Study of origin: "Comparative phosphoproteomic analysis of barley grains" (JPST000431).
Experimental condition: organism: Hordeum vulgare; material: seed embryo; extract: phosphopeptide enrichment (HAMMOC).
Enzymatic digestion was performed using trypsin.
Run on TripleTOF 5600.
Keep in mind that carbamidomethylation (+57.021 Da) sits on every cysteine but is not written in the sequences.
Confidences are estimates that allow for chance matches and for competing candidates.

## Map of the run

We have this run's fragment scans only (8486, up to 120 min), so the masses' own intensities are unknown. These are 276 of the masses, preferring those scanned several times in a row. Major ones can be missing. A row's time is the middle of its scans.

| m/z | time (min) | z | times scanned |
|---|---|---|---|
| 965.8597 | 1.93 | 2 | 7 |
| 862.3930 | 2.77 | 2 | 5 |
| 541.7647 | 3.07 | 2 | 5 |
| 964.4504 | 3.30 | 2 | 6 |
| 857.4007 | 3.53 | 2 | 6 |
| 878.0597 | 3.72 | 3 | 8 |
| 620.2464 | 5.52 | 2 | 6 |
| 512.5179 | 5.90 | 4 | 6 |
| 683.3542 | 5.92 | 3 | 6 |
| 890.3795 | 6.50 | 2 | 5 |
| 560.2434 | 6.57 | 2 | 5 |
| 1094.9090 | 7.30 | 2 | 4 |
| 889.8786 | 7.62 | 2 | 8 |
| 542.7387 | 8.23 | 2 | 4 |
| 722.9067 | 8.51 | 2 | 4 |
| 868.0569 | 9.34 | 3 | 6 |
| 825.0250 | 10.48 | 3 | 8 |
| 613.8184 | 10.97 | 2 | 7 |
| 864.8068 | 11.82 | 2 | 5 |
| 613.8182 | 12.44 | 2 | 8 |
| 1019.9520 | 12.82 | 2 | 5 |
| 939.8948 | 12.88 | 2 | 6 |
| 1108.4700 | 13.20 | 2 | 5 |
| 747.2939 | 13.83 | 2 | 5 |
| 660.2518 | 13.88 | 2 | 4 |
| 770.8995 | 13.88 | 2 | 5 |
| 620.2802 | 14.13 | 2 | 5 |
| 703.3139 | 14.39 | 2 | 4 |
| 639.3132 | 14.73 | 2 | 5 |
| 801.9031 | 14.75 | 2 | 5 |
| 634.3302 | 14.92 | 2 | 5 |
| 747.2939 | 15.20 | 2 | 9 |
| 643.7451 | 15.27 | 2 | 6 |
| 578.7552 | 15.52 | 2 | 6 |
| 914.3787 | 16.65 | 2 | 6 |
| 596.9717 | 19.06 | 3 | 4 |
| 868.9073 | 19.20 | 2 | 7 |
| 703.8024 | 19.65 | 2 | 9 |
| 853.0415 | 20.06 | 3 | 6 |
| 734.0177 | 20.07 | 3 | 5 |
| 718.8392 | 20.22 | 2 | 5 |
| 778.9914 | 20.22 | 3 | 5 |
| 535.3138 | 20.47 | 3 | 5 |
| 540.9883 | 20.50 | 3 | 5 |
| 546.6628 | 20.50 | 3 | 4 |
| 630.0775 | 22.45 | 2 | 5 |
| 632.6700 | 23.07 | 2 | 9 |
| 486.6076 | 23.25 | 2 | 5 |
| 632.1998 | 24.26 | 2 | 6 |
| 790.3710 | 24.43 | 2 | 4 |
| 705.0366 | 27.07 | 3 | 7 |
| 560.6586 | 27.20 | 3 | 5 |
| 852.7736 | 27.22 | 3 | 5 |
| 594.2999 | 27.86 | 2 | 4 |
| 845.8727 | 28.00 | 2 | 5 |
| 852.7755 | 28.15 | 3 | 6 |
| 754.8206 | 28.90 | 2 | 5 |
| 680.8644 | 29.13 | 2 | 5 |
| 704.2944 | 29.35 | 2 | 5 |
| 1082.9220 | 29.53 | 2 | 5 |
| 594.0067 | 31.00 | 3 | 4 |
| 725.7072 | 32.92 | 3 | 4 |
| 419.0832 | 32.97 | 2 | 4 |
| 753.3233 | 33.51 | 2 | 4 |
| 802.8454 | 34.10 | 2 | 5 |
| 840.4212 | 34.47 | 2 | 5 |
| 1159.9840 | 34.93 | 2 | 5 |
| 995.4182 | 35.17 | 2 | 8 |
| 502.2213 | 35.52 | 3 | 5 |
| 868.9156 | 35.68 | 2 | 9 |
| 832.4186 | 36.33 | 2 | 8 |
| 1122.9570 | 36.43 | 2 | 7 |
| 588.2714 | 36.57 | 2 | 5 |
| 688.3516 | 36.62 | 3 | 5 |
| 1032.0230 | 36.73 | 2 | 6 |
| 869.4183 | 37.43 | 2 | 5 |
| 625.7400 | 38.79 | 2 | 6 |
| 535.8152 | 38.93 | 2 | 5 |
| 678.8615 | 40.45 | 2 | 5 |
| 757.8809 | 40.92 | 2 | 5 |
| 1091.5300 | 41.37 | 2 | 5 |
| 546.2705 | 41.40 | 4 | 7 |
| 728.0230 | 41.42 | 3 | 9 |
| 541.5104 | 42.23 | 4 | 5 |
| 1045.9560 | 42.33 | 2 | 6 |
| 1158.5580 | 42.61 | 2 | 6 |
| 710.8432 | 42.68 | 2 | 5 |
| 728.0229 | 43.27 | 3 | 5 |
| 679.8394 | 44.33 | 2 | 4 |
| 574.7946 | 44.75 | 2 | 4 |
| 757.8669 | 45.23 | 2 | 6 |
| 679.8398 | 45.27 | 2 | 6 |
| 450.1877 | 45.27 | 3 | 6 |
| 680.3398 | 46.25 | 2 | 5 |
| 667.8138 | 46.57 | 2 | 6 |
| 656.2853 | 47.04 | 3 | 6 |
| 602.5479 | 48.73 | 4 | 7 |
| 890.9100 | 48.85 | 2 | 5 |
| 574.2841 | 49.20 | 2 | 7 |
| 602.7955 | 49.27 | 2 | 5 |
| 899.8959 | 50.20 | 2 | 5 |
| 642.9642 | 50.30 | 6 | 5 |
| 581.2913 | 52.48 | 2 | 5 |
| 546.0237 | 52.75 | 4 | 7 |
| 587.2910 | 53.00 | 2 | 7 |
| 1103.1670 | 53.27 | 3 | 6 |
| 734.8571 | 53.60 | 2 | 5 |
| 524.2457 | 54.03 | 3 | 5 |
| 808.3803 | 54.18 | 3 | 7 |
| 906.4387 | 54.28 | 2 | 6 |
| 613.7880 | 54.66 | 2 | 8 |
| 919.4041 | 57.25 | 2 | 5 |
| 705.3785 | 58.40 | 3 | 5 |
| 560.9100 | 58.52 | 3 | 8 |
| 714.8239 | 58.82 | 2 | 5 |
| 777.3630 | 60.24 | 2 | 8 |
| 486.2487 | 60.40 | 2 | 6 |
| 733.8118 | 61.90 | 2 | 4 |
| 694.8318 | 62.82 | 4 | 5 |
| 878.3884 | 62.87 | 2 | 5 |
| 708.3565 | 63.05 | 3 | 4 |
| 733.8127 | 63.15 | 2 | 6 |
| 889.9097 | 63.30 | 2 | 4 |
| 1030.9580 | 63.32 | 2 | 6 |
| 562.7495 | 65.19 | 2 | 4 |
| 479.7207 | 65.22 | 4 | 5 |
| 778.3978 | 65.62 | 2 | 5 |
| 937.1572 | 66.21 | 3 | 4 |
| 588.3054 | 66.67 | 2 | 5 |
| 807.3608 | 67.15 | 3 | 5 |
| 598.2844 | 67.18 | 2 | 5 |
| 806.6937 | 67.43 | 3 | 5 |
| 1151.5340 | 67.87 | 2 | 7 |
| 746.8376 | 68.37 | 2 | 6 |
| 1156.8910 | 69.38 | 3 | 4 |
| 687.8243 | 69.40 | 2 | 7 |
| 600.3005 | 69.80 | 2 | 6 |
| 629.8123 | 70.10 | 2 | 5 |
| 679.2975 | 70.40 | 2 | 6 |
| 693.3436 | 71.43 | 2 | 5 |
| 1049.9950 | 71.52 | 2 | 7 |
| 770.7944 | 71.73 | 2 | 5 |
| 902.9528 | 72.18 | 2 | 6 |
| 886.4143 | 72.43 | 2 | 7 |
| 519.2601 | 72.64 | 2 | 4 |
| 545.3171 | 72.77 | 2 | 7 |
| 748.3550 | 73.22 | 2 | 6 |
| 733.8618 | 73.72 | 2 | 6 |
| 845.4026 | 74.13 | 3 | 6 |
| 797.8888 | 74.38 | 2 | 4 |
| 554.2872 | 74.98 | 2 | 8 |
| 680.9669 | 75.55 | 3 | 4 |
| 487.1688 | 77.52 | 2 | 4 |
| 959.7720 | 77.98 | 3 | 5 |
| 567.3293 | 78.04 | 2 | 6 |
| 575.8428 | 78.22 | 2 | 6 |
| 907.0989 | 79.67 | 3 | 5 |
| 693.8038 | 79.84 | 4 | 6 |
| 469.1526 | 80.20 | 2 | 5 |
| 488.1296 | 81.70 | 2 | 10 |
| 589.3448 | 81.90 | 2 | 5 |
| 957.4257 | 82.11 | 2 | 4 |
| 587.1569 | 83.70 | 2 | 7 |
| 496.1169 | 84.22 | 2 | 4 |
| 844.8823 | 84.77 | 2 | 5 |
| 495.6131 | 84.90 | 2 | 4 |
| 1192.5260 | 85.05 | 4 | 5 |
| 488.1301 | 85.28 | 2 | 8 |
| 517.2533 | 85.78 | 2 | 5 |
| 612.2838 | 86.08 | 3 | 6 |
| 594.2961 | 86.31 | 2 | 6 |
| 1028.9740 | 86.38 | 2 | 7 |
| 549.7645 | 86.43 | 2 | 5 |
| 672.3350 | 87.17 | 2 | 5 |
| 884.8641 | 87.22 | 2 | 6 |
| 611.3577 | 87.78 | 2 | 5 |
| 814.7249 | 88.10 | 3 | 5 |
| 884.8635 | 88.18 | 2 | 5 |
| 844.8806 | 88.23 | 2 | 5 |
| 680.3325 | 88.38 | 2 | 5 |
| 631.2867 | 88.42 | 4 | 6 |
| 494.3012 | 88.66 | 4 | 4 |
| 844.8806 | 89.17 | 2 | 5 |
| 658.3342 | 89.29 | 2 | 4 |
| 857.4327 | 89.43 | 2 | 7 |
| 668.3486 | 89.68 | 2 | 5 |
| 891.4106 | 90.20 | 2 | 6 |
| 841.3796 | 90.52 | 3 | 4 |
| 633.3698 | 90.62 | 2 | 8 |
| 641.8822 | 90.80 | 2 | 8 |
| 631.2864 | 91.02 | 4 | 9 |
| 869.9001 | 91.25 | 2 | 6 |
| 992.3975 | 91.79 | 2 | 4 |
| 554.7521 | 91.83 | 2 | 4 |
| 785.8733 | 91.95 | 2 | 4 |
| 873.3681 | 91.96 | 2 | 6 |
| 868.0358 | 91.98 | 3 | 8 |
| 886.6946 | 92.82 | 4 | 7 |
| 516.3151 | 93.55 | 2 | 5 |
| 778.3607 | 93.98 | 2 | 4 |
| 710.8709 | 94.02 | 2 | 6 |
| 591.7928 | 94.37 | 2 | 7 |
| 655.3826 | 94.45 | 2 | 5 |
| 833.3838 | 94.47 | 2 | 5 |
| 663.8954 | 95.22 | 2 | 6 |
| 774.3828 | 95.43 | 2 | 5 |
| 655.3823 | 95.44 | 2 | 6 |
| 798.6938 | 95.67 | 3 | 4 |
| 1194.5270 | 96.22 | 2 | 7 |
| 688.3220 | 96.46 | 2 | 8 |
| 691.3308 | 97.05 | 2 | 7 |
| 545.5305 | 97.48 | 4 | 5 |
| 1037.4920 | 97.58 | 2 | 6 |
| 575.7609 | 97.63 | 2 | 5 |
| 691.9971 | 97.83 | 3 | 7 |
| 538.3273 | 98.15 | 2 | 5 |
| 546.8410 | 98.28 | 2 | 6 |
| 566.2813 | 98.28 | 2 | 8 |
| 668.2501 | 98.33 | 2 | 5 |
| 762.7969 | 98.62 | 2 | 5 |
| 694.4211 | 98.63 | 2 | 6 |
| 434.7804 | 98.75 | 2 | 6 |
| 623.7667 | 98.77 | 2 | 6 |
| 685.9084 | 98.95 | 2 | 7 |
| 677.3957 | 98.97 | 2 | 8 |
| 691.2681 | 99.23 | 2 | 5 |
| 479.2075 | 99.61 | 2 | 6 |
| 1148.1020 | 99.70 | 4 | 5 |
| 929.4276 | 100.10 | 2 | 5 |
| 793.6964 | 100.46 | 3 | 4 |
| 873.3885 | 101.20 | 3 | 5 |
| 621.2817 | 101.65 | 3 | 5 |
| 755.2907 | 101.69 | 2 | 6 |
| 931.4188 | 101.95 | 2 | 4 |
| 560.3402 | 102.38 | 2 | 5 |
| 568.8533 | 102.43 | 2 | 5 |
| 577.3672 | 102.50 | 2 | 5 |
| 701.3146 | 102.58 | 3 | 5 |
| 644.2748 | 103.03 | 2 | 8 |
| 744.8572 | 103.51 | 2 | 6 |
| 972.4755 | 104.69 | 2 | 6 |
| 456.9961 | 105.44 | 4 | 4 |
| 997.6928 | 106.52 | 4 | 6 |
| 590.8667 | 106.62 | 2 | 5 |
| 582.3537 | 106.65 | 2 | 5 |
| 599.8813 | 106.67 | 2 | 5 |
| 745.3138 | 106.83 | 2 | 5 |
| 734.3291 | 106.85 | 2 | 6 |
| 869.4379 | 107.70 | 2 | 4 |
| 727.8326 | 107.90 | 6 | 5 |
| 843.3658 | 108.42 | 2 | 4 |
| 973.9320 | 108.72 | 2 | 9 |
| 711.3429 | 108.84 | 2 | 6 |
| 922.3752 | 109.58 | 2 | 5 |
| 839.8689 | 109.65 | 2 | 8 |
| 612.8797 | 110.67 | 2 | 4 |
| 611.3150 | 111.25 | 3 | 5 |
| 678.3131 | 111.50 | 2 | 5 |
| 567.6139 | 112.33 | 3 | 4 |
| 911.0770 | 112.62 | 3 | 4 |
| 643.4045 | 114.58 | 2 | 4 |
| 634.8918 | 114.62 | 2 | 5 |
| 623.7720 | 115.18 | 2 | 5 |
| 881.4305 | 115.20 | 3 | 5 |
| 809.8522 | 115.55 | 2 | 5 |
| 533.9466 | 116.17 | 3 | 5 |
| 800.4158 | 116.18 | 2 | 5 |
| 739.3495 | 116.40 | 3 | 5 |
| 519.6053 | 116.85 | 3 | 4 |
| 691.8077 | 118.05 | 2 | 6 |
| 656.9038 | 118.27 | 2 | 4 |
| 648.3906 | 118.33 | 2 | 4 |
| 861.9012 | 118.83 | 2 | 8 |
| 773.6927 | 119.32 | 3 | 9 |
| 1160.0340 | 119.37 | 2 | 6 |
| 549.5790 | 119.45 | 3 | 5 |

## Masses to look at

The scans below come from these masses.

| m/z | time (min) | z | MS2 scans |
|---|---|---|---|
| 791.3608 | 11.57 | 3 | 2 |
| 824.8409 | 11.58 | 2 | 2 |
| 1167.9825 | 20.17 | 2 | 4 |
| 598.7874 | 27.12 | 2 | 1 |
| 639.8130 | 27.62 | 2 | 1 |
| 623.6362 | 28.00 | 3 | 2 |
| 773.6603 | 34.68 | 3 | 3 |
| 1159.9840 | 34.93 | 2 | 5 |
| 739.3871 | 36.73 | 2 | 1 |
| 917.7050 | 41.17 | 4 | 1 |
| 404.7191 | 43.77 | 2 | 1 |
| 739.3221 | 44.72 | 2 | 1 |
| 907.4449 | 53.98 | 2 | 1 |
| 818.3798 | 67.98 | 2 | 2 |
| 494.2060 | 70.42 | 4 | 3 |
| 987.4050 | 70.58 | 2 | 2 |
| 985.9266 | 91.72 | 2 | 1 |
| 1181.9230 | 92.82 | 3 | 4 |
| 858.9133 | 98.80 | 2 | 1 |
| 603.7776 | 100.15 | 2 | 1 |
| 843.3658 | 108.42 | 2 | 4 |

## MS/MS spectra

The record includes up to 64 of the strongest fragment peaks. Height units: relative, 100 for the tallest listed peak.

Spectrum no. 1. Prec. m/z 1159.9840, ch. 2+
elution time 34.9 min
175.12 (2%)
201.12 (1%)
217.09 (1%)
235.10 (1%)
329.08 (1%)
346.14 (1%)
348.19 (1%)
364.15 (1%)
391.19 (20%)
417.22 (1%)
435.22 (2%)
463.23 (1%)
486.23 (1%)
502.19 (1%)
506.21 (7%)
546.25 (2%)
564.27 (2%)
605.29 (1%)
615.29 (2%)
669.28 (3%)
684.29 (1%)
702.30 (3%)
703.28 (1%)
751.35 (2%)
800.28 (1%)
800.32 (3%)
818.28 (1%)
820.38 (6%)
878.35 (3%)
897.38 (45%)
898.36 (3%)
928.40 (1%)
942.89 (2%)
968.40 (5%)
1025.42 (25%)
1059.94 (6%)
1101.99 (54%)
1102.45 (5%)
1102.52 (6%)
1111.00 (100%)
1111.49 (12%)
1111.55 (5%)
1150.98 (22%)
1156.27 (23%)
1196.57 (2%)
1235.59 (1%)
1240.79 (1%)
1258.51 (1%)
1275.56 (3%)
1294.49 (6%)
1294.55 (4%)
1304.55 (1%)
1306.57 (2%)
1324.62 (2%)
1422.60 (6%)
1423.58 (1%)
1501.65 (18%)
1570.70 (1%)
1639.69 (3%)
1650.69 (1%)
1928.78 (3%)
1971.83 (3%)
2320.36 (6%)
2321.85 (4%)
Annotation: y(1)+ 175.12, b(2)+ 201.12, int(FSE-H2O) 346.14, b(3)+ 348.19, int(FSE) 364.15, y(3)+ 391.19, b(4)-H2O+ 417.22, b(4)+ 435.22, y(4)+ 506.21, b(5)-H2O+ 546.25, b(5)+ 564.27, y(5)+ 669.28, y(13)++ 751.35, b(7)-H2O+ 800.28, y(6)+ 800.32, y(15)++ 878.35, y(7)+ 897.38, b(16)-H2O++ 898.36, y(16)++ 942.89, y(8)+ 968.40, y(9)+ 1025.42, y(18)++ 1059.94, p-H3PO4++ 1111.00, p-H2O++ 1150.98, b(11)-H3PO4+ 1196.57, y(11)+ 1275.56, b(11)+ 1294.55, b(13)-H3PO4+ 1324.62, b(13)+ 1422.60, y(13)+ 1501.65, y(14)-H3PO4+ 1570.70, b(15)+ 1650.69, b(17)+ 1928.78
ID: TVFSESS[+79.9663]PELHGAPMYDSER
Estimated confidence: 0.75
Not ruled out: TVFSES[+79.9663]SPELHGAPMYDSER, 0.20
The doubt is over which residue is modified.

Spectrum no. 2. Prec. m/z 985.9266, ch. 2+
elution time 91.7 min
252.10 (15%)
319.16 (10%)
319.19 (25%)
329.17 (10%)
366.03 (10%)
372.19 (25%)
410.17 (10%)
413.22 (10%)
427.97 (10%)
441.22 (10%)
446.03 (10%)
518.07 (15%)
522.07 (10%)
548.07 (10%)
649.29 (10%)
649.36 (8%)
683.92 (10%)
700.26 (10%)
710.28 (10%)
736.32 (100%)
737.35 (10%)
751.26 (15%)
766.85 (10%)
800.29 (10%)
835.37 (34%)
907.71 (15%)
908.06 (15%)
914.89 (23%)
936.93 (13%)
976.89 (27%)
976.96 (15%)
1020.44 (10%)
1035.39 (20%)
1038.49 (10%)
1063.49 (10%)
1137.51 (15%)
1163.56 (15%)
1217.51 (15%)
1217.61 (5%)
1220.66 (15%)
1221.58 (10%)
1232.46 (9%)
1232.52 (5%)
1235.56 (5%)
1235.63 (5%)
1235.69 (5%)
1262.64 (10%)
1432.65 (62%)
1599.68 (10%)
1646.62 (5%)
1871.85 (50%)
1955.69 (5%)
Annotation: b(5)+ 372.19, y(6)+ 649.29, y(7)+ 736.32, b(8)+ 751.26, y(18)++ 914.89, p-H3PO4++ 936.93, b(11)+ 1035.39, b(12)-H3PO4+ 1038.49, y(11)+ 1163.56, b(13)-H2O+ 1217.51, y(14)+ 1432.65, y(15)+ 1599.68
ID: AATGAS[+79.9663]PDGNITVSSQDGSR
Estimated confidence: 0.90
Not ruled out: nothing close

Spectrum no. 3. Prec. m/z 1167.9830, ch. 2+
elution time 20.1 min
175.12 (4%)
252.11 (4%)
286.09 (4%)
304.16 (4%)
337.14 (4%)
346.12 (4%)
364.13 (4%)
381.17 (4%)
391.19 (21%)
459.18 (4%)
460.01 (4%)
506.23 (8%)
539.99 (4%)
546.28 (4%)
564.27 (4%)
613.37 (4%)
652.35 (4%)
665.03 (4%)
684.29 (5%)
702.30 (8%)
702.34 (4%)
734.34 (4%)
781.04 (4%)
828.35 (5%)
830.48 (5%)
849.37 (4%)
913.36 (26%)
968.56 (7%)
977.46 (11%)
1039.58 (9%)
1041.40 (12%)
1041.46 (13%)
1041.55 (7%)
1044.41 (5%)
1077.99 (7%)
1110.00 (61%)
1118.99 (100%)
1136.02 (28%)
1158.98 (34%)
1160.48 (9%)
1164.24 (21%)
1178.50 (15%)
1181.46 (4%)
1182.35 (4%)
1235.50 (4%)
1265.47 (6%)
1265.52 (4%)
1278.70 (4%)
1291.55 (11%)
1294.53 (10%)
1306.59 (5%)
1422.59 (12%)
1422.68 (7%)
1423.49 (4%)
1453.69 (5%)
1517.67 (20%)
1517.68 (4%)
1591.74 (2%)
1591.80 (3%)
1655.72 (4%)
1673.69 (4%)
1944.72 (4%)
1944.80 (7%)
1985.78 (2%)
Annotation: y(2)+ 304.16, y(3)+ 391.19, y(4)+ 506.23, b(5)+ 564.27, y(12)-NH3++ 702.30, y(7)-CH4SO+ 849.37, y(7)+ 913.36, p-H3PO4++ 1118.99, p-H2O++ 1158.98, y(10)-H2O+ 1160.48, y(10)+ 1178.50, y(11)+ 1291.55, b(11)+ 1294.53, b(13)+ 1422.59, y(13)+ 1517.67, y(15)-H3PO4+ 1673.69, b(17)+ 1944.80
ID: TVFSESS[+79.9663]PELHGAPM[+15.9949]YDSER
Estimated confidence: 0.65
Not ruled out: TVFSES[+79.9663]SPELHGAPM[+15.9949]YDSER, 0.20
The doubt is over which residue is modified.

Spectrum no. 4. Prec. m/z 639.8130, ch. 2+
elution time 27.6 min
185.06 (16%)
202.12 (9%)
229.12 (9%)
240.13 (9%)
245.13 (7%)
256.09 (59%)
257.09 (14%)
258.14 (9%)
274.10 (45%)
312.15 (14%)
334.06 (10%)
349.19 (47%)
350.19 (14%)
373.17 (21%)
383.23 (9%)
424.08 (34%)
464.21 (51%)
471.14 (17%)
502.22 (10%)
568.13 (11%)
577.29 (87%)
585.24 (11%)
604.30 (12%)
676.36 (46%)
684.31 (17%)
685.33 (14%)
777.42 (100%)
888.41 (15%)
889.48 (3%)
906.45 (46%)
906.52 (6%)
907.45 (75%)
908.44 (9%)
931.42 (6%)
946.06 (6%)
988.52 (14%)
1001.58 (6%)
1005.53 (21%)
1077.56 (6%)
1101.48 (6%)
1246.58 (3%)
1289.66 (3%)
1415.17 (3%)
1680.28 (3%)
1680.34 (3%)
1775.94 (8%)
Annotation: b(2)-H2O+ 185.06, b(3)-H2O+ 256.09, int(SAV) 258.14, b(3)+ 274.10, b(4)+ 373.17, y(4)+ 464.21, b(5)+ 502.22, y(5)+ 577.29, b(6)-H2O+ 585.24, y(6)+ 676.36, b(7)-H2O+ 684.31, y(7)+ 777.42, y(8)+ 906.45, y(9)+ 1005.53
ID: DSAVETVLDSSR
Estimated confidence: 0.99
Not ruled out: nothing close

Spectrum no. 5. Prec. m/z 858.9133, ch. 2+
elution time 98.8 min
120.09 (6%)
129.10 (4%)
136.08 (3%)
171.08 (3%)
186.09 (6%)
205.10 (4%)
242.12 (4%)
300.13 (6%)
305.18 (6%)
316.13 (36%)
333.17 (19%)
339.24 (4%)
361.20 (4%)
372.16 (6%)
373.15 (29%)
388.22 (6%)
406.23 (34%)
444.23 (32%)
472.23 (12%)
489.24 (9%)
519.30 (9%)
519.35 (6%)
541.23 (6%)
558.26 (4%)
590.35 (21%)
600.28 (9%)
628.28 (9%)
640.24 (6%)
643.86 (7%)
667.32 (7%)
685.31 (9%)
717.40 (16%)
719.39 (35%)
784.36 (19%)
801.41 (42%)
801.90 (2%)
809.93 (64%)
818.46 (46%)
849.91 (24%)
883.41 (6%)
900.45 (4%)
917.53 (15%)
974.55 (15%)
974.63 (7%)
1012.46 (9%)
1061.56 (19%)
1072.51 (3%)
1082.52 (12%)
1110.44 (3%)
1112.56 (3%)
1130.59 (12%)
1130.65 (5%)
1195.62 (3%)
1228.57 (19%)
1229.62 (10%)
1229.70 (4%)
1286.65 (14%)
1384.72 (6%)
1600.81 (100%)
Annotation: y(1)-H2O+ 129.10, b(2)+ 186.09, int(GF) 205.10, y(3)+ 305.18, b(3)-NH3+ 316.13, b(4)-NH3+ 373.15, y(4)-H2O+ 388.22, y(4)+ 406.23, b(5)+ 489.24, b(6)-H3PO4+ 558.26, y(6)+ 590.35, y(14)-H3PO4++ 643.86, y(7)+ 719.39, p-H3PO4++ 809.93, y(8)+ 818.46, p-H2O++ 849.91, b(10)-H3PO4+ 900.45, y(9)+ 917.53, y(10)+ 974.55, b(11)-NH3+ 1110.44, y(12)-H3PO4+ 1130.59, y(12)+ 1228.57
ID: QGFGVS[+79.9663]SGVVEAITSAK
Estimated confidence: 0.80
Not ruled out: QGFGVSS[+79.9663]GVVEAITSAK, 0.15
The doubt is over which residue is modified.

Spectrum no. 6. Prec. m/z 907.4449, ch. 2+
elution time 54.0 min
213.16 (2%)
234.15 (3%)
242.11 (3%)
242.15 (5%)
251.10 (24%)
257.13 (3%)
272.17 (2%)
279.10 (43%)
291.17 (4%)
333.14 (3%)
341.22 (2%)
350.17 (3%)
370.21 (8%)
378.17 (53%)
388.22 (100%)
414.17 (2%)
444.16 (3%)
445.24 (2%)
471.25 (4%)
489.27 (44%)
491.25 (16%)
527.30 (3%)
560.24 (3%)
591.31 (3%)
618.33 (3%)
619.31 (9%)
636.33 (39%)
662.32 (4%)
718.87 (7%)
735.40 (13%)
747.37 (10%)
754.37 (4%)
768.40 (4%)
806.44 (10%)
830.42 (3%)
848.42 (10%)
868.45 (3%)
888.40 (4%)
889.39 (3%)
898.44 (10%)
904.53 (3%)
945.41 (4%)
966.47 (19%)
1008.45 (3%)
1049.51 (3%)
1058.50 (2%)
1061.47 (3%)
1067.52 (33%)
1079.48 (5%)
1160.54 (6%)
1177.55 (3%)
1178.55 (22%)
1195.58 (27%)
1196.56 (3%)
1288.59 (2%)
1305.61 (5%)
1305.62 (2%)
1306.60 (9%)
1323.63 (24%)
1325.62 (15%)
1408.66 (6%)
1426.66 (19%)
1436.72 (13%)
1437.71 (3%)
Annotation: y(2)+ 234.15, int(PGS) 242.11, a(2)+ 251.10, int(QQ) 257.13, b(2)+ 279.10, y(3)+ 291.17, int(VLQ) 341.22, a(3)+ 350.17, y(4)-H2O+ 370.21, b(3)+ 378.17, y(4)+ 388.22, y(5)-H2O+ 471.25, y(5)+ 489.27, b(4)+ 491.25, a(5)+ 591.31, y(6)-H2O+ 618.33, b(5)+ 619.31, y(6)+ 636.33, y(12)++ 662.32, y(13)++ 718.87, y(7)+ 735.40, b(6)+ 747.37, y(14)++ 768.40, y(8)+ 806.44, b(7)+ 848.42, p-H2O++ 898.44, y(9)+ 966.47, b(8)+ 1008.45, y(10)-H2O+ 1049.51, b(9)-H2O+ 1061.47, y(10)+ 1067.52, b(9)+ 1079.48, b(10)-H2O+ 1160.54, b(10)+ 1178.55, y(11)+ 1195.58, y(12)-H2O+ 1305.62, y(12)-NH3+ 1306.60, y(12)+ 1323.63, b(11)+ 1325.62, b(12)-H2O+ 1408.66, b(12)+ 1426.66, y(13)+ 1436.72
ID: DYVLQQTCAVFTPGSK
Estimated confidence: 0.99
Not ruled out: nothing close

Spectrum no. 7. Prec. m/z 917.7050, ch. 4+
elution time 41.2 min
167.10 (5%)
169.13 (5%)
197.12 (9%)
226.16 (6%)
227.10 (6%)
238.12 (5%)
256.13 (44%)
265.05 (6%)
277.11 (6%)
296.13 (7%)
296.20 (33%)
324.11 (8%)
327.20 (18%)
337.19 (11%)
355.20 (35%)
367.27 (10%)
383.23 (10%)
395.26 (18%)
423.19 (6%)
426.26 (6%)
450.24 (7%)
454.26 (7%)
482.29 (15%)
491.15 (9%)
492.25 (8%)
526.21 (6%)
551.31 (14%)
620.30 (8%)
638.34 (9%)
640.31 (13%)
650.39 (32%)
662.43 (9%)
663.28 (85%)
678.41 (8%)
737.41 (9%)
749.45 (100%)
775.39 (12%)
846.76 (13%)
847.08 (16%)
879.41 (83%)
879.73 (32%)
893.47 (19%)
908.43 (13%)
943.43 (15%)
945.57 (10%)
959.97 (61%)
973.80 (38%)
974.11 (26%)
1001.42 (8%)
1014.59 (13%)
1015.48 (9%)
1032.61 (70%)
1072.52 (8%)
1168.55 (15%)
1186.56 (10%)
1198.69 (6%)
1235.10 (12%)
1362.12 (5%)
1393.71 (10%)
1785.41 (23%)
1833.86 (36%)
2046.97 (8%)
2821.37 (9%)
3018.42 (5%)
Annotation: b(3)-H2O+ 238.12, b(3)+ 256.13, a(4)+ 327.20, b(4)-H2O+ 337.19, b(4)+ 355.20, int(VPVS) 383.23, int(VPVV) 395.26, int(PS[+79.9663]PE) 491.15, b(6)+ 551.31, y(19)+++ 640.31, b(7)+ 650.39, b(8)+ 749.45, y(25)+++ 879.41, y(26)+++ 908.43, b(10)+ 945.57, y(19)++ 959.97, y(28)+++ 973.80, b(11)-H2O+ 1014.59, y(20)-NH3++ 1015.48, b(11)+ 1032.61, y(10)+ 1168.55, y(23)++ 1186.56, b(13)-H3PO4+ 1198.69, y(26)++ 1362.12, b(14)+ 1393.71, y(20)+ 2046.97, y(28)-H3PO4+ 2821.37, y(29)+ 3018.42
ID: SPAVPVVVPVSPS[+79.9663]PEVQPAGGDGAPKPQPEEQQQGK
Estimated confidence: 0.85
Not ruled out: nothing close

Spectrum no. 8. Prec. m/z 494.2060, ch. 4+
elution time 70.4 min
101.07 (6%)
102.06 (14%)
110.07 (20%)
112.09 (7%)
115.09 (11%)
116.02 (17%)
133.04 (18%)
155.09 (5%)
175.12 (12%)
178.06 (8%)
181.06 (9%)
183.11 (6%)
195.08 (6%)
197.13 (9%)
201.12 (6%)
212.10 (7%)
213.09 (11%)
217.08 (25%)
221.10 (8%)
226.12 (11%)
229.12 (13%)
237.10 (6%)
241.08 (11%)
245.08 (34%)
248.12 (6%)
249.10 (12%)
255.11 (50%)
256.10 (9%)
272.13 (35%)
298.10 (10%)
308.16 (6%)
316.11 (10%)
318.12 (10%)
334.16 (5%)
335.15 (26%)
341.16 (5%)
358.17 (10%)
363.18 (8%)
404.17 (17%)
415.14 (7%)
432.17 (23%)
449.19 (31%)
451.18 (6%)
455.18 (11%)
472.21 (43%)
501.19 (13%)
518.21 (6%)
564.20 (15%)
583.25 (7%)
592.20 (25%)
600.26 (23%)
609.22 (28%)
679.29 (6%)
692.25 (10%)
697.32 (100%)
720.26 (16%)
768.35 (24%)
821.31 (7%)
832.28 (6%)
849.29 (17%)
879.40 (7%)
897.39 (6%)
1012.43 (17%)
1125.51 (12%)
Annotation: immonium Q 101.07, immonium E 102.06, immonium H 110.07, immonium R-NH3 112.09, immonium C(cam) 133.04, y(1)+ 175.12, int(LD-CO) 201.12, int(DE-CO) 217.08, int(PQ) 226.12, int(LD) 229.12, int(DE) 245.08, b(2)-NH3+ 255.11, b(2)+ 272.13, int(HC) 298.10, y(2)-NH3+ 318.12, y(2)+ 335.15, int(PQH) 363.18, a(3)+ 404.17, b(3)-NH3+ 415.14, b(3)+ 432.17, y(3)-NH3+ 455.18, y(3)+ 472.21, a(4)+ 564.20, y(4)-NH3+ 583.25, b(4)+ 592.20, y(4)+ 600.26, y(5)+ 697.32, b(5)+ 720.26, y(6)+ 768.35, b(6)-NH3+ 832.28, b(6)+ 849.29, y(7)-H2O+ 879.40, y(7)+ 897.39, y(8)+ 1012.43, y(9)+ 1125.51
ID: DRCCQELDEAPQHCR
Estimated confidence: 0.99
Not ruled out: nothing close

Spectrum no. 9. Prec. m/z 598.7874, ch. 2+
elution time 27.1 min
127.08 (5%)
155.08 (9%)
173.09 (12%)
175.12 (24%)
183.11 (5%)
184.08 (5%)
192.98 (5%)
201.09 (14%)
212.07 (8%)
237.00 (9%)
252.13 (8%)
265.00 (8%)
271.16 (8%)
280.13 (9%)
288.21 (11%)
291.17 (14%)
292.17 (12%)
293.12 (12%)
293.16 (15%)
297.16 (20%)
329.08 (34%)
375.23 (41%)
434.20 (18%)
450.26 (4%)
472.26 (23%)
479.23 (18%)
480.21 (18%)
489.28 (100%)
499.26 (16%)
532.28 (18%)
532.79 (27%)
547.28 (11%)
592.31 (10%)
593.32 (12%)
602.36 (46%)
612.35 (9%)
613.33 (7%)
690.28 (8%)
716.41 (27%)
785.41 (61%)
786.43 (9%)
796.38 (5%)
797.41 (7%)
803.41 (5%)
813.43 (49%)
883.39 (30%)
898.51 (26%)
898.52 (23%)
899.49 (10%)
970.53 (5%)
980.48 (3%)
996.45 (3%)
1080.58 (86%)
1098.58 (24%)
Annotation: a(2)+ 173.09, y(1)+ 175.12, b(2)+ 201.09, y(2)+ 288.21, y(3)+ 375.23, y(4)-NH3+ 472.26, y(4)+ 489.28, y(5)+ 602.36, b(6)-H2O+ 690.28, y(6)+ 716.41, y(7)-H3PO4+ 785.41, y(7)+ 883.39, y(8)-H3PO4+ 898.51
ID: EALS[+79.9663]NINSLR
Estimated confidence: 0.99
Not ruled out: nothing close

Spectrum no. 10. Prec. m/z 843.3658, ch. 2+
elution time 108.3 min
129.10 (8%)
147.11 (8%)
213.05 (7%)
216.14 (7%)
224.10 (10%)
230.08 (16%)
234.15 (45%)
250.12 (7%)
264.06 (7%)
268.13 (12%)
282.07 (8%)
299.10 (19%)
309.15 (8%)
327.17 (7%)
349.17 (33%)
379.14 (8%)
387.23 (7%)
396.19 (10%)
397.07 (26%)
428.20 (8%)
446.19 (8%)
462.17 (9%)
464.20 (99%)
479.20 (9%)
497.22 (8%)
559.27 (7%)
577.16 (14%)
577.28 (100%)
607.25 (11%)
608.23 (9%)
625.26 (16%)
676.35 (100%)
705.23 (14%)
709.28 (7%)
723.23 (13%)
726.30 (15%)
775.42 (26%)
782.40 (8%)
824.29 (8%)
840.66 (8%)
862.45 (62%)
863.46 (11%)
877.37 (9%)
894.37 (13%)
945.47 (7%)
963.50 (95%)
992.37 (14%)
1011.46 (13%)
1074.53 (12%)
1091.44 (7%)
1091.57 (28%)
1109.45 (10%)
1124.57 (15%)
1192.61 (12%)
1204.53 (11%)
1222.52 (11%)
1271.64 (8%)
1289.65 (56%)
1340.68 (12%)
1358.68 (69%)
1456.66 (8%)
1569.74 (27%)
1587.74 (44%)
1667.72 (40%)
Annotation: y(1)-H2O+ 129.10, y(1)+ 147.11, b(2)-NH3+ 213.05, y(2)-H2O+ 216.14, b(2)+ 230.08, y(2)+ 234.15, b(3)-H3PO4+ 299.10, int(PTQ-H2O) 309.15, int(PTQ) 327.17, y(3)+ 349.17, int(TSVV) 387.23, b(3)+ 397.07, y(4)-H2O+ 446.19, y(4)+ 464.20, y(5)-H2O+ 559.27, b(5)-H2O+ 577.16, y(5)+ 577.28, b(6)-H3PO4+ 625.26, y(6)+ 676.35, b(6)-H2O+ 705.23, b(6)+ 723.23, b(7)-H3PO4+ 726.30, y(7)+ 775.42, b(7)+ 824.29, y(8)+ 862.45, y(9)-H2O+ 945.47, y(9)+ 963.50, b(9)-H2O+ 992.37, b(10)-H3PO4+ 1011.46, y(10)-NH3+ 1074.53, b(10)-H2O+ 1091.44, y(10)+ 1091.57, b(10)+ 1109.45, b(11)-H3PO4+ 1124.57, y(11)+ 1192.61, b(11)-H2O+ 1204.53, b(11)+ 1222.52, y(12)-H2O+ 1271.64, y(12)+ 1289.65, y(13)-H3PO4+ 1358.68, y(13)+ 1456.66
ID: DNS[+79.9663]PTQTSVVIDDSK
Estimated confidence: 0.99
Not ruled out: nothing close

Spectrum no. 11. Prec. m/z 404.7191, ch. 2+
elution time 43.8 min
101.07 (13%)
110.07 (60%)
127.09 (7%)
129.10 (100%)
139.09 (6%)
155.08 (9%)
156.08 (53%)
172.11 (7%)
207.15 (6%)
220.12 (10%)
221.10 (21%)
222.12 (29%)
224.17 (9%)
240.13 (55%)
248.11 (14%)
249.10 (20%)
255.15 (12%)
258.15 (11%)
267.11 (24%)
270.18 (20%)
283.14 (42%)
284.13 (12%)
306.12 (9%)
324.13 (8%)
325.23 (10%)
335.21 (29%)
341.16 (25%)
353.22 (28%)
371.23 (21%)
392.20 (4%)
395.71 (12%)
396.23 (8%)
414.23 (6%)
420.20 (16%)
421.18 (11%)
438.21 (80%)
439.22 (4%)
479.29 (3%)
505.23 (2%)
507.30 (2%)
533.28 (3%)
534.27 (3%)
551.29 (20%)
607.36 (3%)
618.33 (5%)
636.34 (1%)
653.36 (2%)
Annotation: immonium Q 101.07, immonium H 110.07, int(PG-CO) 127.09, int(PG) 155.08, y(1)+ 156.08, b(2)-H2O+ 240.13, b(2)+ 258.15, y(2)-NH3+ 267.11, int(PGQ) 283.14, y(2)+ 284.13, y(3)-NH3+ 324.13, y(3)+ 341.16, b(3)-H2O+ 353.22, b(3)+ 371.23, p-H2O++ 395.71, int(LPGQ) 396.23, y(4)-NH3+ 421.18, y(4)+ 438.21, b(5)-H2O+ 507.30, y(5)-NH3+ 534.27, y(5)+ 551.29, b(6)-NH3+ 636.34, b(6)+ 653.36
ID: EKLPGQH
Estimated confidence: 0.99
Not ruled out: nothing close

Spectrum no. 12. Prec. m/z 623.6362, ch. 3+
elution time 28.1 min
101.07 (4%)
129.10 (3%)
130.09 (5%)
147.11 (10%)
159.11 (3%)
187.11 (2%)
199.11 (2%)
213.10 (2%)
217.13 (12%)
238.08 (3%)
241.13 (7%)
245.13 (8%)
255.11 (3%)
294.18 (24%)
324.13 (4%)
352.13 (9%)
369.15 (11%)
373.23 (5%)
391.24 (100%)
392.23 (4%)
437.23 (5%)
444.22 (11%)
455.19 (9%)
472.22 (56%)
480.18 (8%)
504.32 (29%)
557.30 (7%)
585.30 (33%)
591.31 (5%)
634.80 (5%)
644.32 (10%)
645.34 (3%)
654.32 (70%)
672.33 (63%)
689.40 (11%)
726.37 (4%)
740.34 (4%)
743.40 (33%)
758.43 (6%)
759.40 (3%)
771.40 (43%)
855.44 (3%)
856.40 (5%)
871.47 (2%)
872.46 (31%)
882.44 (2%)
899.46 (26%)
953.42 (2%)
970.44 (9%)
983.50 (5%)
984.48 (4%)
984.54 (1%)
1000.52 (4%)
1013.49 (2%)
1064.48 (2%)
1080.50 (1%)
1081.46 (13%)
Annotation: y(1)-NH3+ 130.09, y(1)+ 147.11, int(PF-CO) 217.13, int(PF) 245.13, y(2)+ 294.18, y(3)-H2O+ 373.23, y(3)+ 391.24, a(4)+ 444.22, b(4)-NH3+ 455.19, b(4)+ 472.22, y(4)+ 504.32, a(5)+ 557.30, b(5)+ 585.30, b(6)-H2O+ 654.32, b(6)+ 672.33, y(6)+ 689.40, y(14)-H3PO4++ 743.40, y(7)-H3PO4+ 758.43, b(7)+ 771.40, y(7)+ 856.40, a(8)+ 871.47, y(8)-H3PO4+ 872.46, b(8)-NH3+ 882.44, b(8)+ 899.46, y(8)-NH3+ 953.42, y(8)+ 970.44, y(9)-H3PO4+ 1000.52, b(9)+ 1013.49, y(9)-H2O+ 1080.50, y(9)-NH3+ 1081.46
ID: REGEISVQNS[+79.9663]GQLPFK
Estimated confidence: 0.99
Not ruled out: nothing close

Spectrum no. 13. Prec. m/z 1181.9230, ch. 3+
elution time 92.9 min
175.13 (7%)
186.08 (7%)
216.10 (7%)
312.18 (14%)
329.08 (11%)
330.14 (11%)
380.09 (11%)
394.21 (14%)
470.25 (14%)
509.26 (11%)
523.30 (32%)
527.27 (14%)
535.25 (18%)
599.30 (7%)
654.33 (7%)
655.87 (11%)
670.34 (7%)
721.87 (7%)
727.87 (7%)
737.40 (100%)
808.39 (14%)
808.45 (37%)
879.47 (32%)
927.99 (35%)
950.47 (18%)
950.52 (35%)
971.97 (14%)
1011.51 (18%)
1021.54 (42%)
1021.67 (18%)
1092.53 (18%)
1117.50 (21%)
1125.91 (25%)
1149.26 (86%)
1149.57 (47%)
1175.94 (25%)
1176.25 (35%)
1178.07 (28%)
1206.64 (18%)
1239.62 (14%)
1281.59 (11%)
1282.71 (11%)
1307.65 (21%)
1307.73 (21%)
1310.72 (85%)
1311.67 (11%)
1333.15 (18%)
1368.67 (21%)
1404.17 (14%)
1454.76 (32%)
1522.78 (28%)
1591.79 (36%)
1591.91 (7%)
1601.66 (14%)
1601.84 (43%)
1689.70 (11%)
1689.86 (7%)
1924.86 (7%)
Annotation: y(4)+ 470.25, y(5)-H2O+ 509.26, b(5)+ 523.30, y(5)+ 527.27, b(13)++ 655.87, y(15)++ 727.87, y(7)+ 737.40, y(8)+ 808.45, y(9)+ 879.47, y(19)++ 927.99, y(10)+ 950.52, b(19)++ 971.97, y(11)+ 1021.54, p-H3PO4+++ 1149.26, p-H2O+++ 1175.94, p-NH3+++ 1176.25, y(13)+ 1206.64, y(25)++ 1281.59, b(13)+ 1310.72, b(26)++ 1333.15, b(27)++ 1368.67, b(28)++ 1404.17, y(15)+ 1454.76, b(15)+ 1522.78, y(16)+ 1601.84
ID: APTPRPPPPASLQPDS[+79.9663]PGVFFTNAAAAAPLGSAHR
Estimated confidence: 0.90
Not ruled out: nothing close

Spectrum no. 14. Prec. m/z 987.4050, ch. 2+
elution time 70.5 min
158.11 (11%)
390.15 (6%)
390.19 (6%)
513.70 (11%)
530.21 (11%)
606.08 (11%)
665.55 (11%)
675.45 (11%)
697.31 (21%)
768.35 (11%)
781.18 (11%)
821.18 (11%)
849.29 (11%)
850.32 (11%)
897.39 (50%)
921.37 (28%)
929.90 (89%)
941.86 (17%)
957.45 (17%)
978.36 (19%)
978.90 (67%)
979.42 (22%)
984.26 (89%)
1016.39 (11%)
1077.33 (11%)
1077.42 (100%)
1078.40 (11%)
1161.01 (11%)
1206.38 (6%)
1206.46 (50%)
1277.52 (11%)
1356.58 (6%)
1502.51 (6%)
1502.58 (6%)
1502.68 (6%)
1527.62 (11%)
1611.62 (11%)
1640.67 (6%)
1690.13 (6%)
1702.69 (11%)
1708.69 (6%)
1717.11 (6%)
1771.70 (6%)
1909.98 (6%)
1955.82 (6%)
Same neutral mass as scan 8, at another charge and at about the same time. The peaks in common include scan 8's b(6)+, y(5)+, y(6)+ and y(7)+.
Annotation: b(8)-H2O++ 530.21, y(5)+ 697.31, y(6)+ 768.35, b(6)+ 849.29, y(7)+ 897.39, y(14)-NH3++ 921.37, y(14)++ 929.90, p-NH3++ 978.90, b(8)+ 1077.42, b(9)+ 1206.46, b(12)+ 1502.58, y(13)+ 1702.69
ID: DRCCQELDEAPQHCR
Estimated confidence: 0.99
Not ruled out: nothing close

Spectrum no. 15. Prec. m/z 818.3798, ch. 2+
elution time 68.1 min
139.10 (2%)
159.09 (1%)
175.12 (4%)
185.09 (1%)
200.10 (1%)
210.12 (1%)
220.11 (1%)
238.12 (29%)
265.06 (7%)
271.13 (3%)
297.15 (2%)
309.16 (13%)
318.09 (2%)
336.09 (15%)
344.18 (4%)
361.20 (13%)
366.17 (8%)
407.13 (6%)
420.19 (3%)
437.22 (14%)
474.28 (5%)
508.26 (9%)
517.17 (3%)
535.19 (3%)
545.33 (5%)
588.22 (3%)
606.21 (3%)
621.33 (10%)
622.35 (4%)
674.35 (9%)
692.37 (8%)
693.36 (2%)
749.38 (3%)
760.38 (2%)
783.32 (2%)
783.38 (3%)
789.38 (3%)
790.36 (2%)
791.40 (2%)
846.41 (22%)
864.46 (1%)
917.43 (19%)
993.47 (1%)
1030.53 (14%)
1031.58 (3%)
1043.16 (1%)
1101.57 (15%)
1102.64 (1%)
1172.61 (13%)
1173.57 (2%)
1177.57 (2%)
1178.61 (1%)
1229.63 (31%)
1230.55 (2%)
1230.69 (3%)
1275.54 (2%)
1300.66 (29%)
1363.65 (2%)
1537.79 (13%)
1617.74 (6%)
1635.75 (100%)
Annotation: immonium W 159.09, y(1)+ 175.12, b(3)-H3PO4+ 238.12, b(2)+ 265.06, int(PAAG) 297.15, b(4)-H3PO4+ 309.16, b(3)-H2O+ 318.09, b(3)+ 336.09, y(2)-NH3+ 344.18, y(2)+ 361.20, b(5)-H3PO4+ 366.17, b(4)+ 407.13, b(6)-H3PO4+ 437.22, y(3)+ 474.28, b(7)-H3PO4+ 508.26, b(6)-H2O+ 517.17, b(6)+ 535.19, y(4)+ 545.33, b(7)-H2O+ 588.22, b(8)-H3PO4+ 621.33, y(5)+ 674.35, b(9)-H3PO4+ 692.37, b(10)-H3PO4+ 749.38, y(6)+ 789.38, b(9)+ 790.36, y(7)+ 846.41, y(8)+ 917.43, b(12)-H3PO4+ 993.47, y(9)+ 1030.53, y(10)+ 1101.57, y(11)+ 1172.61, b(14)-H3PO4+ 1177.57, y(12)+ 1229.63, b(14)+ 1275.54, y(13)+ 1300.66, b(15)-H3PO4+ 1363.65, p+ 1635.75
ID: S[+79.9663]PAAGAALAGDEAIWR
Estimated confidence: 0.99
Not ruled out: nothing close

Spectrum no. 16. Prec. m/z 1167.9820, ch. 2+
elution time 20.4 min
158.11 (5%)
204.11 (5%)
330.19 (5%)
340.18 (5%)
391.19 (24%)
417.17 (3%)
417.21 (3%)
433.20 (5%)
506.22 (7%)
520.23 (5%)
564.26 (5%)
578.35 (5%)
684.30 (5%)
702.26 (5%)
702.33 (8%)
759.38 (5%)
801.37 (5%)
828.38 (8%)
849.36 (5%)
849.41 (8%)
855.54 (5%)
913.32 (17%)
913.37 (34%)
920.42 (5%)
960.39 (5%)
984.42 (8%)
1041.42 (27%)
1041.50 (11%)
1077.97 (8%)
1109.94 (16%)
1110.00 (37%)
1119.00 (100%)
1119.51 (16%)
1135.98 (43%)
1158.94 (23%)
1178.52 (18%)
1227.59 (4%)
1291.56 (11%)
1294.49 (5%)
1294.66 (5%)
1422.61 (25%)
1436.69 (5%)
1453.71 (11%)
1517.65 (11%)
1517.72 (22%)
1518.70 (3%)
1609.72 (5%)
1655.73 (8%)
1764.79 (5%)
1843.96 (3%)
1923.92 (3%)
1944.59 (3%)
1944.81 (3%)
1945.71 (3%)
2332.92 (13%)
Annotation: b(3)-H2O+ 330.19, int(PEL) 340.18, y(3)+ 391.19, b(4)-H2O+ 417.21, y(4)+ 506.22, b(5)+ 564.26, y(7)+ 913.37, y(8)+ 984.42, y(9)+ 1041.42, p-H3PO4++ 1119.00, p-CH4SO++ 1135.98, y(11)+ 1291.56, b(13)+ 1422.61, y(13)+ 1517.65
ID: TVFSESS[+79.9663]PELHGAPM[+15.9949]YDSER
Estimated confidence: 0.35
Not ruled out: T[+79.9663]VFSESSPELHGAPM[+15.9949]YDSER, 0.25; TVFSES[+79.9663]SPELHGAPM[+15.9949]YDSER, 0.20; TVFS[+79.9663]ESSPELHGAPM[+15.9949]YDSER, 0.05
The doubt is over which residue is modified.

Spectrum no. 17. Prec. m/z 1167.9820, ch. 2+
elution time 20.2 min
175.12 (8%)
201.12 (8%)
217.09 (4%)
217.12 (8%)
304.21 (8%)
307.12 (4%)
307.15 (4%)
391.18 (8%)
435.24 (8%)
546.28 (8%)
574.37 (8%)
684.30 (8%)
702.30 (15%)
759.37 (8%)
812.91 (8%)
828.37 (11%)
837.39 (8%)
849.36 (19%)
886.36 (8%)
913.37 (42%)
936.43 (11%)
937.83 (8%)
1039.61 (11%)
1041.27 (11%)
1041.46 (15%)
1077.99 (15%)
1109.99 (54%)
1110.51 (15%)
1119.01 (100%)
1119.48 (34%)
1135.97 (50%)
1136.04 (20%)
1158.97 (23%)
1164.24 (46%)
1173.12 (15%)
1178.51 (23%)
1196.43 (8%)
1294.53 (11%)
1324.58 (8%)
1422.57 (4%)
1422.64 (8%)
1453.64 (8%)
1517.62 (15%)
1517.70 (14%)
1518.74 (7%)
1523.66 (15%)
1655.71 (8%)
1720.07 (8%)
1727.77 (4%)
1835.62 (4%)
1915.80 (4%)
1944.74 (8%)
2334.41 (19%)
Annotation: y(1)+ 175.12, b(2)+ 201.12, y(3)+ 391.18, y(12)-NH3++ 702.30, y(7)-CH4SO+ 849.36, y(15)++ 886.36, y(7)+ 913.37, p-H3PO4++ 1119.01, p-CH4SO++ 1135.97, p-H2O++ 1158.97, y(10)+ 1178.51, b(11)+ 1294.53, b(13)-H3PO4+ 1324.58, b(13)+ 1422.57, y(13)+ 1517.62, b(17)+ 1944.74
ID: TVFSESS[+79.9663]PELHGAPM[+15.9949]YDSER
Estimated confidence: 0.50
Not ruled out: TVFSES[+79.9663]SPELHGAPM[+15.9949]YDSER, 0.20; TVFS[+79.9663]ESSPELHGAPM[+15.9949]YDSER, 0.15
The doubt is over which residue is modified.

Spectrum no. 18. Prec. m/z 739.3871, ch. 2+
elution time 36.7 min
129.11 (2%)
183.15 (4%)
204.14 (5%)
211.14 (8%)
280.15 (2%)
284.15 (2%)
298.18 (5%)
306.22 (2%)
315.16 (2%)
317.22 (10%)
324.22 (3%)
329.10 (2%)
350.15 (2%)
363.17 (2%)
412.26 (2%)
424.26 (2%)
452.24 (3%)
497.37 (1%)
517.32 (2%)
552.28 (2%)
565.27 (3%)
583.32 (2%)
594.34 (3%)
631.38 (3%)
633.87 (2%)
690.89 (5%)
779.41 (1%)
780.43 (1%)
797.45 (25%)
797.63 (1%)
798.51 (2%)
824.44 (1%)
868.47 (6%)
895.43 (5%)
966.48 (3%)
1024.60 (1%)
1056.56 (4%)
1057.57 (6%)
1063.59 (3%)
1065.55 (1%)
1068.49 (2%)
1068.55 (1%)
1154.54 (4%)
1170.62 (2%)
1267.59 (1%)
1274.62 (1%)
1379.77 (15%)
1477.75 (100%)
Annotation: a(2)+ 183.15, b(2)+ 211.14, int(PLS) 298.18, b(3)-H2O+ 306.22, int(SNL) 315.16, y(3)+ 317.22, b(3)+ 324.22, y(6)+ 631.38, y(13)-H3PO4++ 633.87, y(8)-H3PO4+ 797.45, y(8)+ 895.43, y(9)+ 966.48, y(11)-H3PO4+ 1056.56, b(11)-H3PO4+ 1063.59, y(11)+ 1154.54, b(12)+ 1274.62, p+ 1477.75
ID: LPLSTAPS[+79.9663]SNLIGK
Estimated confidence: 0.85
Not ruled out: LPLSTAPSS[+79.9663]NLIGK, 0.10
The doubt is over which residue is modified.

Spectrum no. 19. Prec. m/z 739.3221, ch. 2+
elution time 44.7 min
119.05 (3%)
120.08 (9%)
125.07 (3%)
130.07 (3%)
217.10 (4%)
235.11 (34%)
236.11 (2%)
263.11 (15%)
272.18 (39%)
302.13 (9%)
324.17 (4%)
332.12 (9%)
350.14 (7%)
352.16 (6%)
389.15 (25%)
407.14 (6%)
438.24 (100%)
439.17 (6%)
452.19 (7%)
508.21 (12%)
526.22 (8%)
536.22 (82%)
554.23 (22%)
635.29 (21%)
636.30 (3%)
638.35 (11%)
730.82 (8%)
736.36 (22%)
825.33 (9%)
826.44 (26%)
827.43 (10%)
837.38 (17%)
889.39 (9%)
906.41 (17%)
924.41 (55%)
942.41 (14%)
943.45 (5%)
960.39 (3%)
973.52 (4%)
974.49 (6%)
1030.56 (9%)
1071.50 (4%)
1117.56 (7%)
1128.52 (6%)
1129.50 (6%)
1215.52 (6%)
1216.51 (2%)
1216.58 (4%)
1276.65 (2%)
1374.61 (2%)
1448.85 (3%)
Annotation: b(2)+ 263.11, y(2)+ 272.18, b(3)-H2O+ 332.12, b(3)+ 350.14, b(4)-H2O+ 389.15, y(4)-H3PO4+ 438.24, y(3)+ 439.17, y(4)+ 536.22, b(5)+ 554.23, y(5)+ 635.29, y(6)-H3PO4+ 638.35, p-NH3++ 730.82, b(8)-H2O+ 825.33, y(8)-H3PO4+ 826.44, y(7)+ 837.38, y(8)-H2O+ 906.41, y(8)+ 924.41, b(9)+ 942.41, y(9)-H3PO4+ 973.52, y(9)+ 1071.50, y(11)-H3PO4+ 1117.56, y(10)+ 1128.52, y(11)+ 1215.52
ID: DFSGFSTTVPS[+79.9663]PR
Estimated confidence: 0.99
Not ruled out: nothing close

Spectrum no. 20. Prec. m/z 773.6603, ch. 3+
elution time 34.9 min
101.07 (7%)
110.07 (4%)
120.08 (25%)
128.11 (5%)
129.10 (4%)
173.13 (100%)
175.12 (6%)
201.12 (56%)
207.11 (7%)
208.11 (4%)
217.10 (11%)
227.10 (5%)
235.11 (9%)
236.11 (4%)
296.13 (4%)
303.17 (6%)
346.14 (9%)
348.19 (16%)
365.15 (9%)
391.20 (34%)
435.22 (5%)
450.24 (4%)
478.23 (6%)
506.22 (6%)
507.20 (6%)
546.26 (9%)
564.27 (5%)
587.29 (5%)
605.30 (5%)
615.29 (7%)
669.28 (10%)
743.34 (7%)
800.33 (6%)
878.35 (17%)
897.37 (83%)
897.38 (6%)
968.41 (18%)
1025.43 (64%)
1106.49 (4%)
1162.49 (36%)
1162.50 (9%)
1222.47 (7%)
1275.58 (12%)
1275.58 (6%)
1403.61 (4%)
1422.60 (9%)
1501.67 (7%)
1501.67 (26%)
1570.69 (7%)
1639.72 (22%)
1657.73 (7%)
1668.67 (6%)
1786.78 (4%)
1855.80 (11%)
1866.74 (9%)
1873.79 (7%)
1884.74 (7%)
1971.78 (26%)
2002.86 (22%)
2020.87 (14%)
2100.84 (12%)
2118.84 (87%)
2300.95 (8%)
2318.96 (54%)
Annotation: immonium H 110.07, immonium F 120.08, a(2)+ 173.13, y(1)+ 175.12, b(2)+ 201.12, int(FS-CO) 207.11, int(FS-H2O) 217.10, int(PE) 227.10, int(FS) 235.11, b(3)+ 348.19, y(3)+ 391.20, b(4)+ 435.22, y(4)+ 506.22, b(5)-H2O+ 546.26, b(5)+ 564.27, int(PELHGA) 605.30, y(5)+ 669.28, y(6)+ 800.33, y(15)++ 878.35, y(7)+ 897.38, y(8)+ 968.41, y(9)+ 1025.43, y(10)+ 1162.49, y(11)+ 1275.58, b(13)+ 1422.60, y(13)+ 1501.67, y(14)-H3PO4+ 1570.69, y(15)-H3PO4+ 1657.73, y(14)+ 1668.67, y(16)-H3PO4+ 1786.78, y(16)-H2O+ 1866.74, y(17)-H3PO4+ 1873.79, y(16)+ 1884.74, y(17)+ 1971.78, y(18)-H3PO4+ 2020.87, y(18)-H2O+ 2100.84, y(18)+ 2118.84, p+ 2318.96
ID: TVFSESS[+79.9663]PELHGAPMYDSER
Estimated confidence: 0.95
Not ruled out: nothing close

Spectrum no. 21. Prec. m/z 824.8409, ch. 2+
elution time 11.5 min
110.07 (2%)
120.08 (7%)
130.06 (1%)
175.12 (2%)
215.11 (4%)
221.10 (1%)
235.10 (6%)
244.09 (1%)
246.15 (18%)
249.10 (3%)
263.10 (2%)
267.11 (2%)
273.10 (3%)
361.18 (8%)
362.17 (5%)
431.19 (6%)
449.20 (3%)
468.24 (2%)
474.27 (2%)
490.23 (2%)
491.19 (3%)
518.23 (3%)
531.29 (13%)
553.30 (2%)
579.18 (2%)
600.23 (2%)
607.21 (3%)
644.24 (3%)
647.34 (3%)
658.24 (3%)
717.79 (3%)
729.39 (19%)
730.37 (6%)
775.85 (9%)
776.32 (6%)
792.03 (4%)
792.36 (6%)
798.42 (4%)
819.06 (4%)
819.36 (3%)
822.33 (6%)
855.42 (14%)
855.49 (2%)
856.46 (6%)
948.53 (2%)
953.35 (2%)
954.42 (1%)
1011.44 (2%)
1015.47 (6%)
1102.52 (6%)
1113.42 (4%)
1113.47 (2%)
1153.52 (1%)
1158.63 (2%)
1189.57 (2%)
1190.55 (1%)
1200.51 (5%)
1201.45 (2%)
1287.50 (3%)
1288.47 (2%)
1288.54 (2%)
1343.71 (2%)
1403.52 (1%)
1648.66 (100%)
Annotation: immonium F 120.08, y(1)+ 175.12, y(2)+ 246.15, y(3)+ 361.18, b(3)+ 362.17, b(4)-H2O+ 431.19, b(4)+ 449.20, y(4)+ 474.27, b(5)-H2O+ 518.23, y(5)+ 531.29, y(13)++ 717.79, y(7)+ 729.39, p-H3PO4++ 775.85, y(8)-H3PO4+ 798.42, y(9)-H3PO4+ 855.42, y(10)-H3PO4+ 1015.47, y(11)-H3PO4+ 1102.52, y(12)+ 1287.50, b(13)+ 1403.52
ID: VDFSSCGS[+79.9663]PTGLDAR
Estimated confidence: 0.99
Not ruled out: nothing close

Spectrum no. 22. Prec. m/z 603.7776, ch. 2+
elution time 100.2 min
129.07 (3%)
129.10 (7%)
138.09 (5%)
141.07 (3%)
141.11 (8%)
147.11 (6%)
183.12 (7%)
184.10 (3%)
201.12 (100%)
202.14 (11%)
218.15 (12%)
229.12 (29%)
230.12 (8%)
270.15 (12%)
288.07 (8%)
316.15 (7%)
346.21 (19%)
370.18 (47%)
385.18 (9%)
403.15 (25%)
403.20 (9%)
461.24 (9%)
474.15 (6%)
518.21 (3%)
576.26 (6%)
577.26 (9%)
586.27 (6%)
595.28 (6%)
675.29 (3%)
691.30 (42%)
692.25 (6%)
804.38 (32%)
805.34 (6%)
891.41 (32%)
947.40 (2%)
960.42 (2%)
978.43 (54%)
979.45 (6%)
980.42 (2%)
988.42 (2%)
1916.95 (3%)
Annotation: y(1)-H2O+ 129.10, a(2)+ 201.12, b(2)+ 229.12, b(3)+ 316.15, y(4)+ 346.21, b(4)-H2O+ 385.18, y(5)+ 461.24, y(6)+ 576.26, y(7)+ 691.30, y(8)+ 804.38, y(9)+ 891.41, y(10)-H2O+ 960.42, y(10)+ 978.43
ID: DLSSLDDDGAAK
Estimated confidence: 0.99
Not ruled out: nothing close

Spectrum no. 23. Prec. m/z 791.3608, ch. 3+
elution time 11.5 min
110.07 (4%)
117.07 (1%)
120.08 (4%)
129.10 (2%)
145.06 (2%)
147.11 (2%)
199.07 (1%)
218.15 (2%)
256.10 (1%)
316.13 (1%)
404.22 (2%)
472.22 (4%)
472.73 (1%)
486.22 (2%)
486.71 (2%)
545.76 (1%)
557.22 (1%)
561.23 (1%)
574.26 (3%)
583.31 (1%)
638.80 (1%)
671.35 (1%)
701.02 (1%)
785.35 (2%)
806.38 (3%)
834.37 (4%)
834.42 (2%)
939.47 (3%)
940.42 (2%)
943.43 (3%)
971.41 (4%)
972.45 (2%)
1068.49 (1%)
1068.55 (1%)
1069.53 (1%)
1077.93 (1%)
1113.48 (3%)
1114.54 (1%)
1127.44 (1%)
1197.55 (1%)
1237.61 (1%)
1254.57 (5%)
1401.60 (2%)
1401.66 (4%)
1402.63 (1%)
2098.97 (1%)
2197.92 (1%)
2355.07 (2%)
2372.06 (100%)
Annotation: immonium H 110.07, a(2)+ 117.07, immonium F 120.08, y(1)-H2O+ 129.10, b(2)+ 145.06, y(1)+ 147.11, y(2)+ 218.15, y(3)+ 404.22, b(9)++ 486.22, b(6)-NH3+ 557.22, b(6)+ 574.26, p-H2O+++ 785.35, a(8)+ 806.38, b(8)+ 834.37, y(6)-H2O+ 834.42, y(7)+ 939.47, y(8)+ 1068.49, b(19)++ 1113.48, y(9)+ 1197.55, y(10)+ 1254.57, y(11)+ 1401.66, y(17)+ 2098.97, p+ 2372.06
ID: SGESGRPYHFGEESYREWAK
Estimated confidence: 0.99
Not ruled out: nothing close

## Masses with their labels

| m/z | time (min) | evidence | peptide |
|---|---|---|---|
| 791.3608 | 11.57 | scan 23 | SGESGRPYHFGEESYREWAK |
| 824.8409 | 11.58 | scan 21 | VDFSSCGS[+79.9663]PTGLDAR |
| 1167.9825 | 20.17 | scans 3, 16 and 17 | TVFSESS[+79.9663]PELHGAPM[+15.9949]YDSER (site uncertain) |
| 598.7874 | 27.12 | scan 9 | EALS[+79.9663]NINSLR |
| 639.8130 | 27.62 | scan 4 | DSAVETVLDSSR |
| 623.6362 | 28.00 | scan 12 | REGEISVQNS[+79.9663]GQLPFK |
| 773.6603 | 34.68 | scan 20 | TVFSESS[+79.9663]PELHGAPMYDSER |
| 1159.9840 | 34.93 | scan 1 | TVFSESS[+79.9663]PELHGAPMYDSER (site uncertain) |
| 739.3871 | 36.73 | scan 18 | LPLSTAPS[+79.9663]SNLIGK (site uncertain) |
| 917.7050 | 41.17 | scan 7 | SPAVPVVVPVSPS[+79.9663]PEVQPAGGDGAPKPQPEEQQQGK |
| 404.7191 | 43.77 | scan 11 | EKLPGQH |
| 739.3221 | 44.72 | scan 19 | DFSGFSTTVPS[+79.9663]PR |
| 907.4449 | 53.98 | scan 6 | DYVLQQTCAVFTPGSK |
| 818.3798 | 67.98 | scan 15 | S[+79.9663]PAAGAALAGDEAIWR |
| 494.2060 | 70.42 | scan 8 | DRCCQELDEAPQHCR |
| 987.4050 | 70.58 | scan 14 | DRCCQELDEAPQHCR |
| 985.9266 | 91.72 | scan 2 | AATGAS[+79.9663]PDGNITVSSQDGSR |
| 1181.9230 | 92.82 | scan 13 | APTPRPPPPASLQPDS[+79.9663]PGVFFTNAAAAAPLGSAHR |
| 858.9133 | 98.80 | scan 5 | QGFGVS[+79.9663]SGVVEAITSAK (site uncertain) |
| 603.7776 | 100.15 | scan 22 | DLSSLDDDGAAK |
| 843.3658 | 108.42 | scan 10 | DNS[+79.9663]PTQTSVVIDDSK |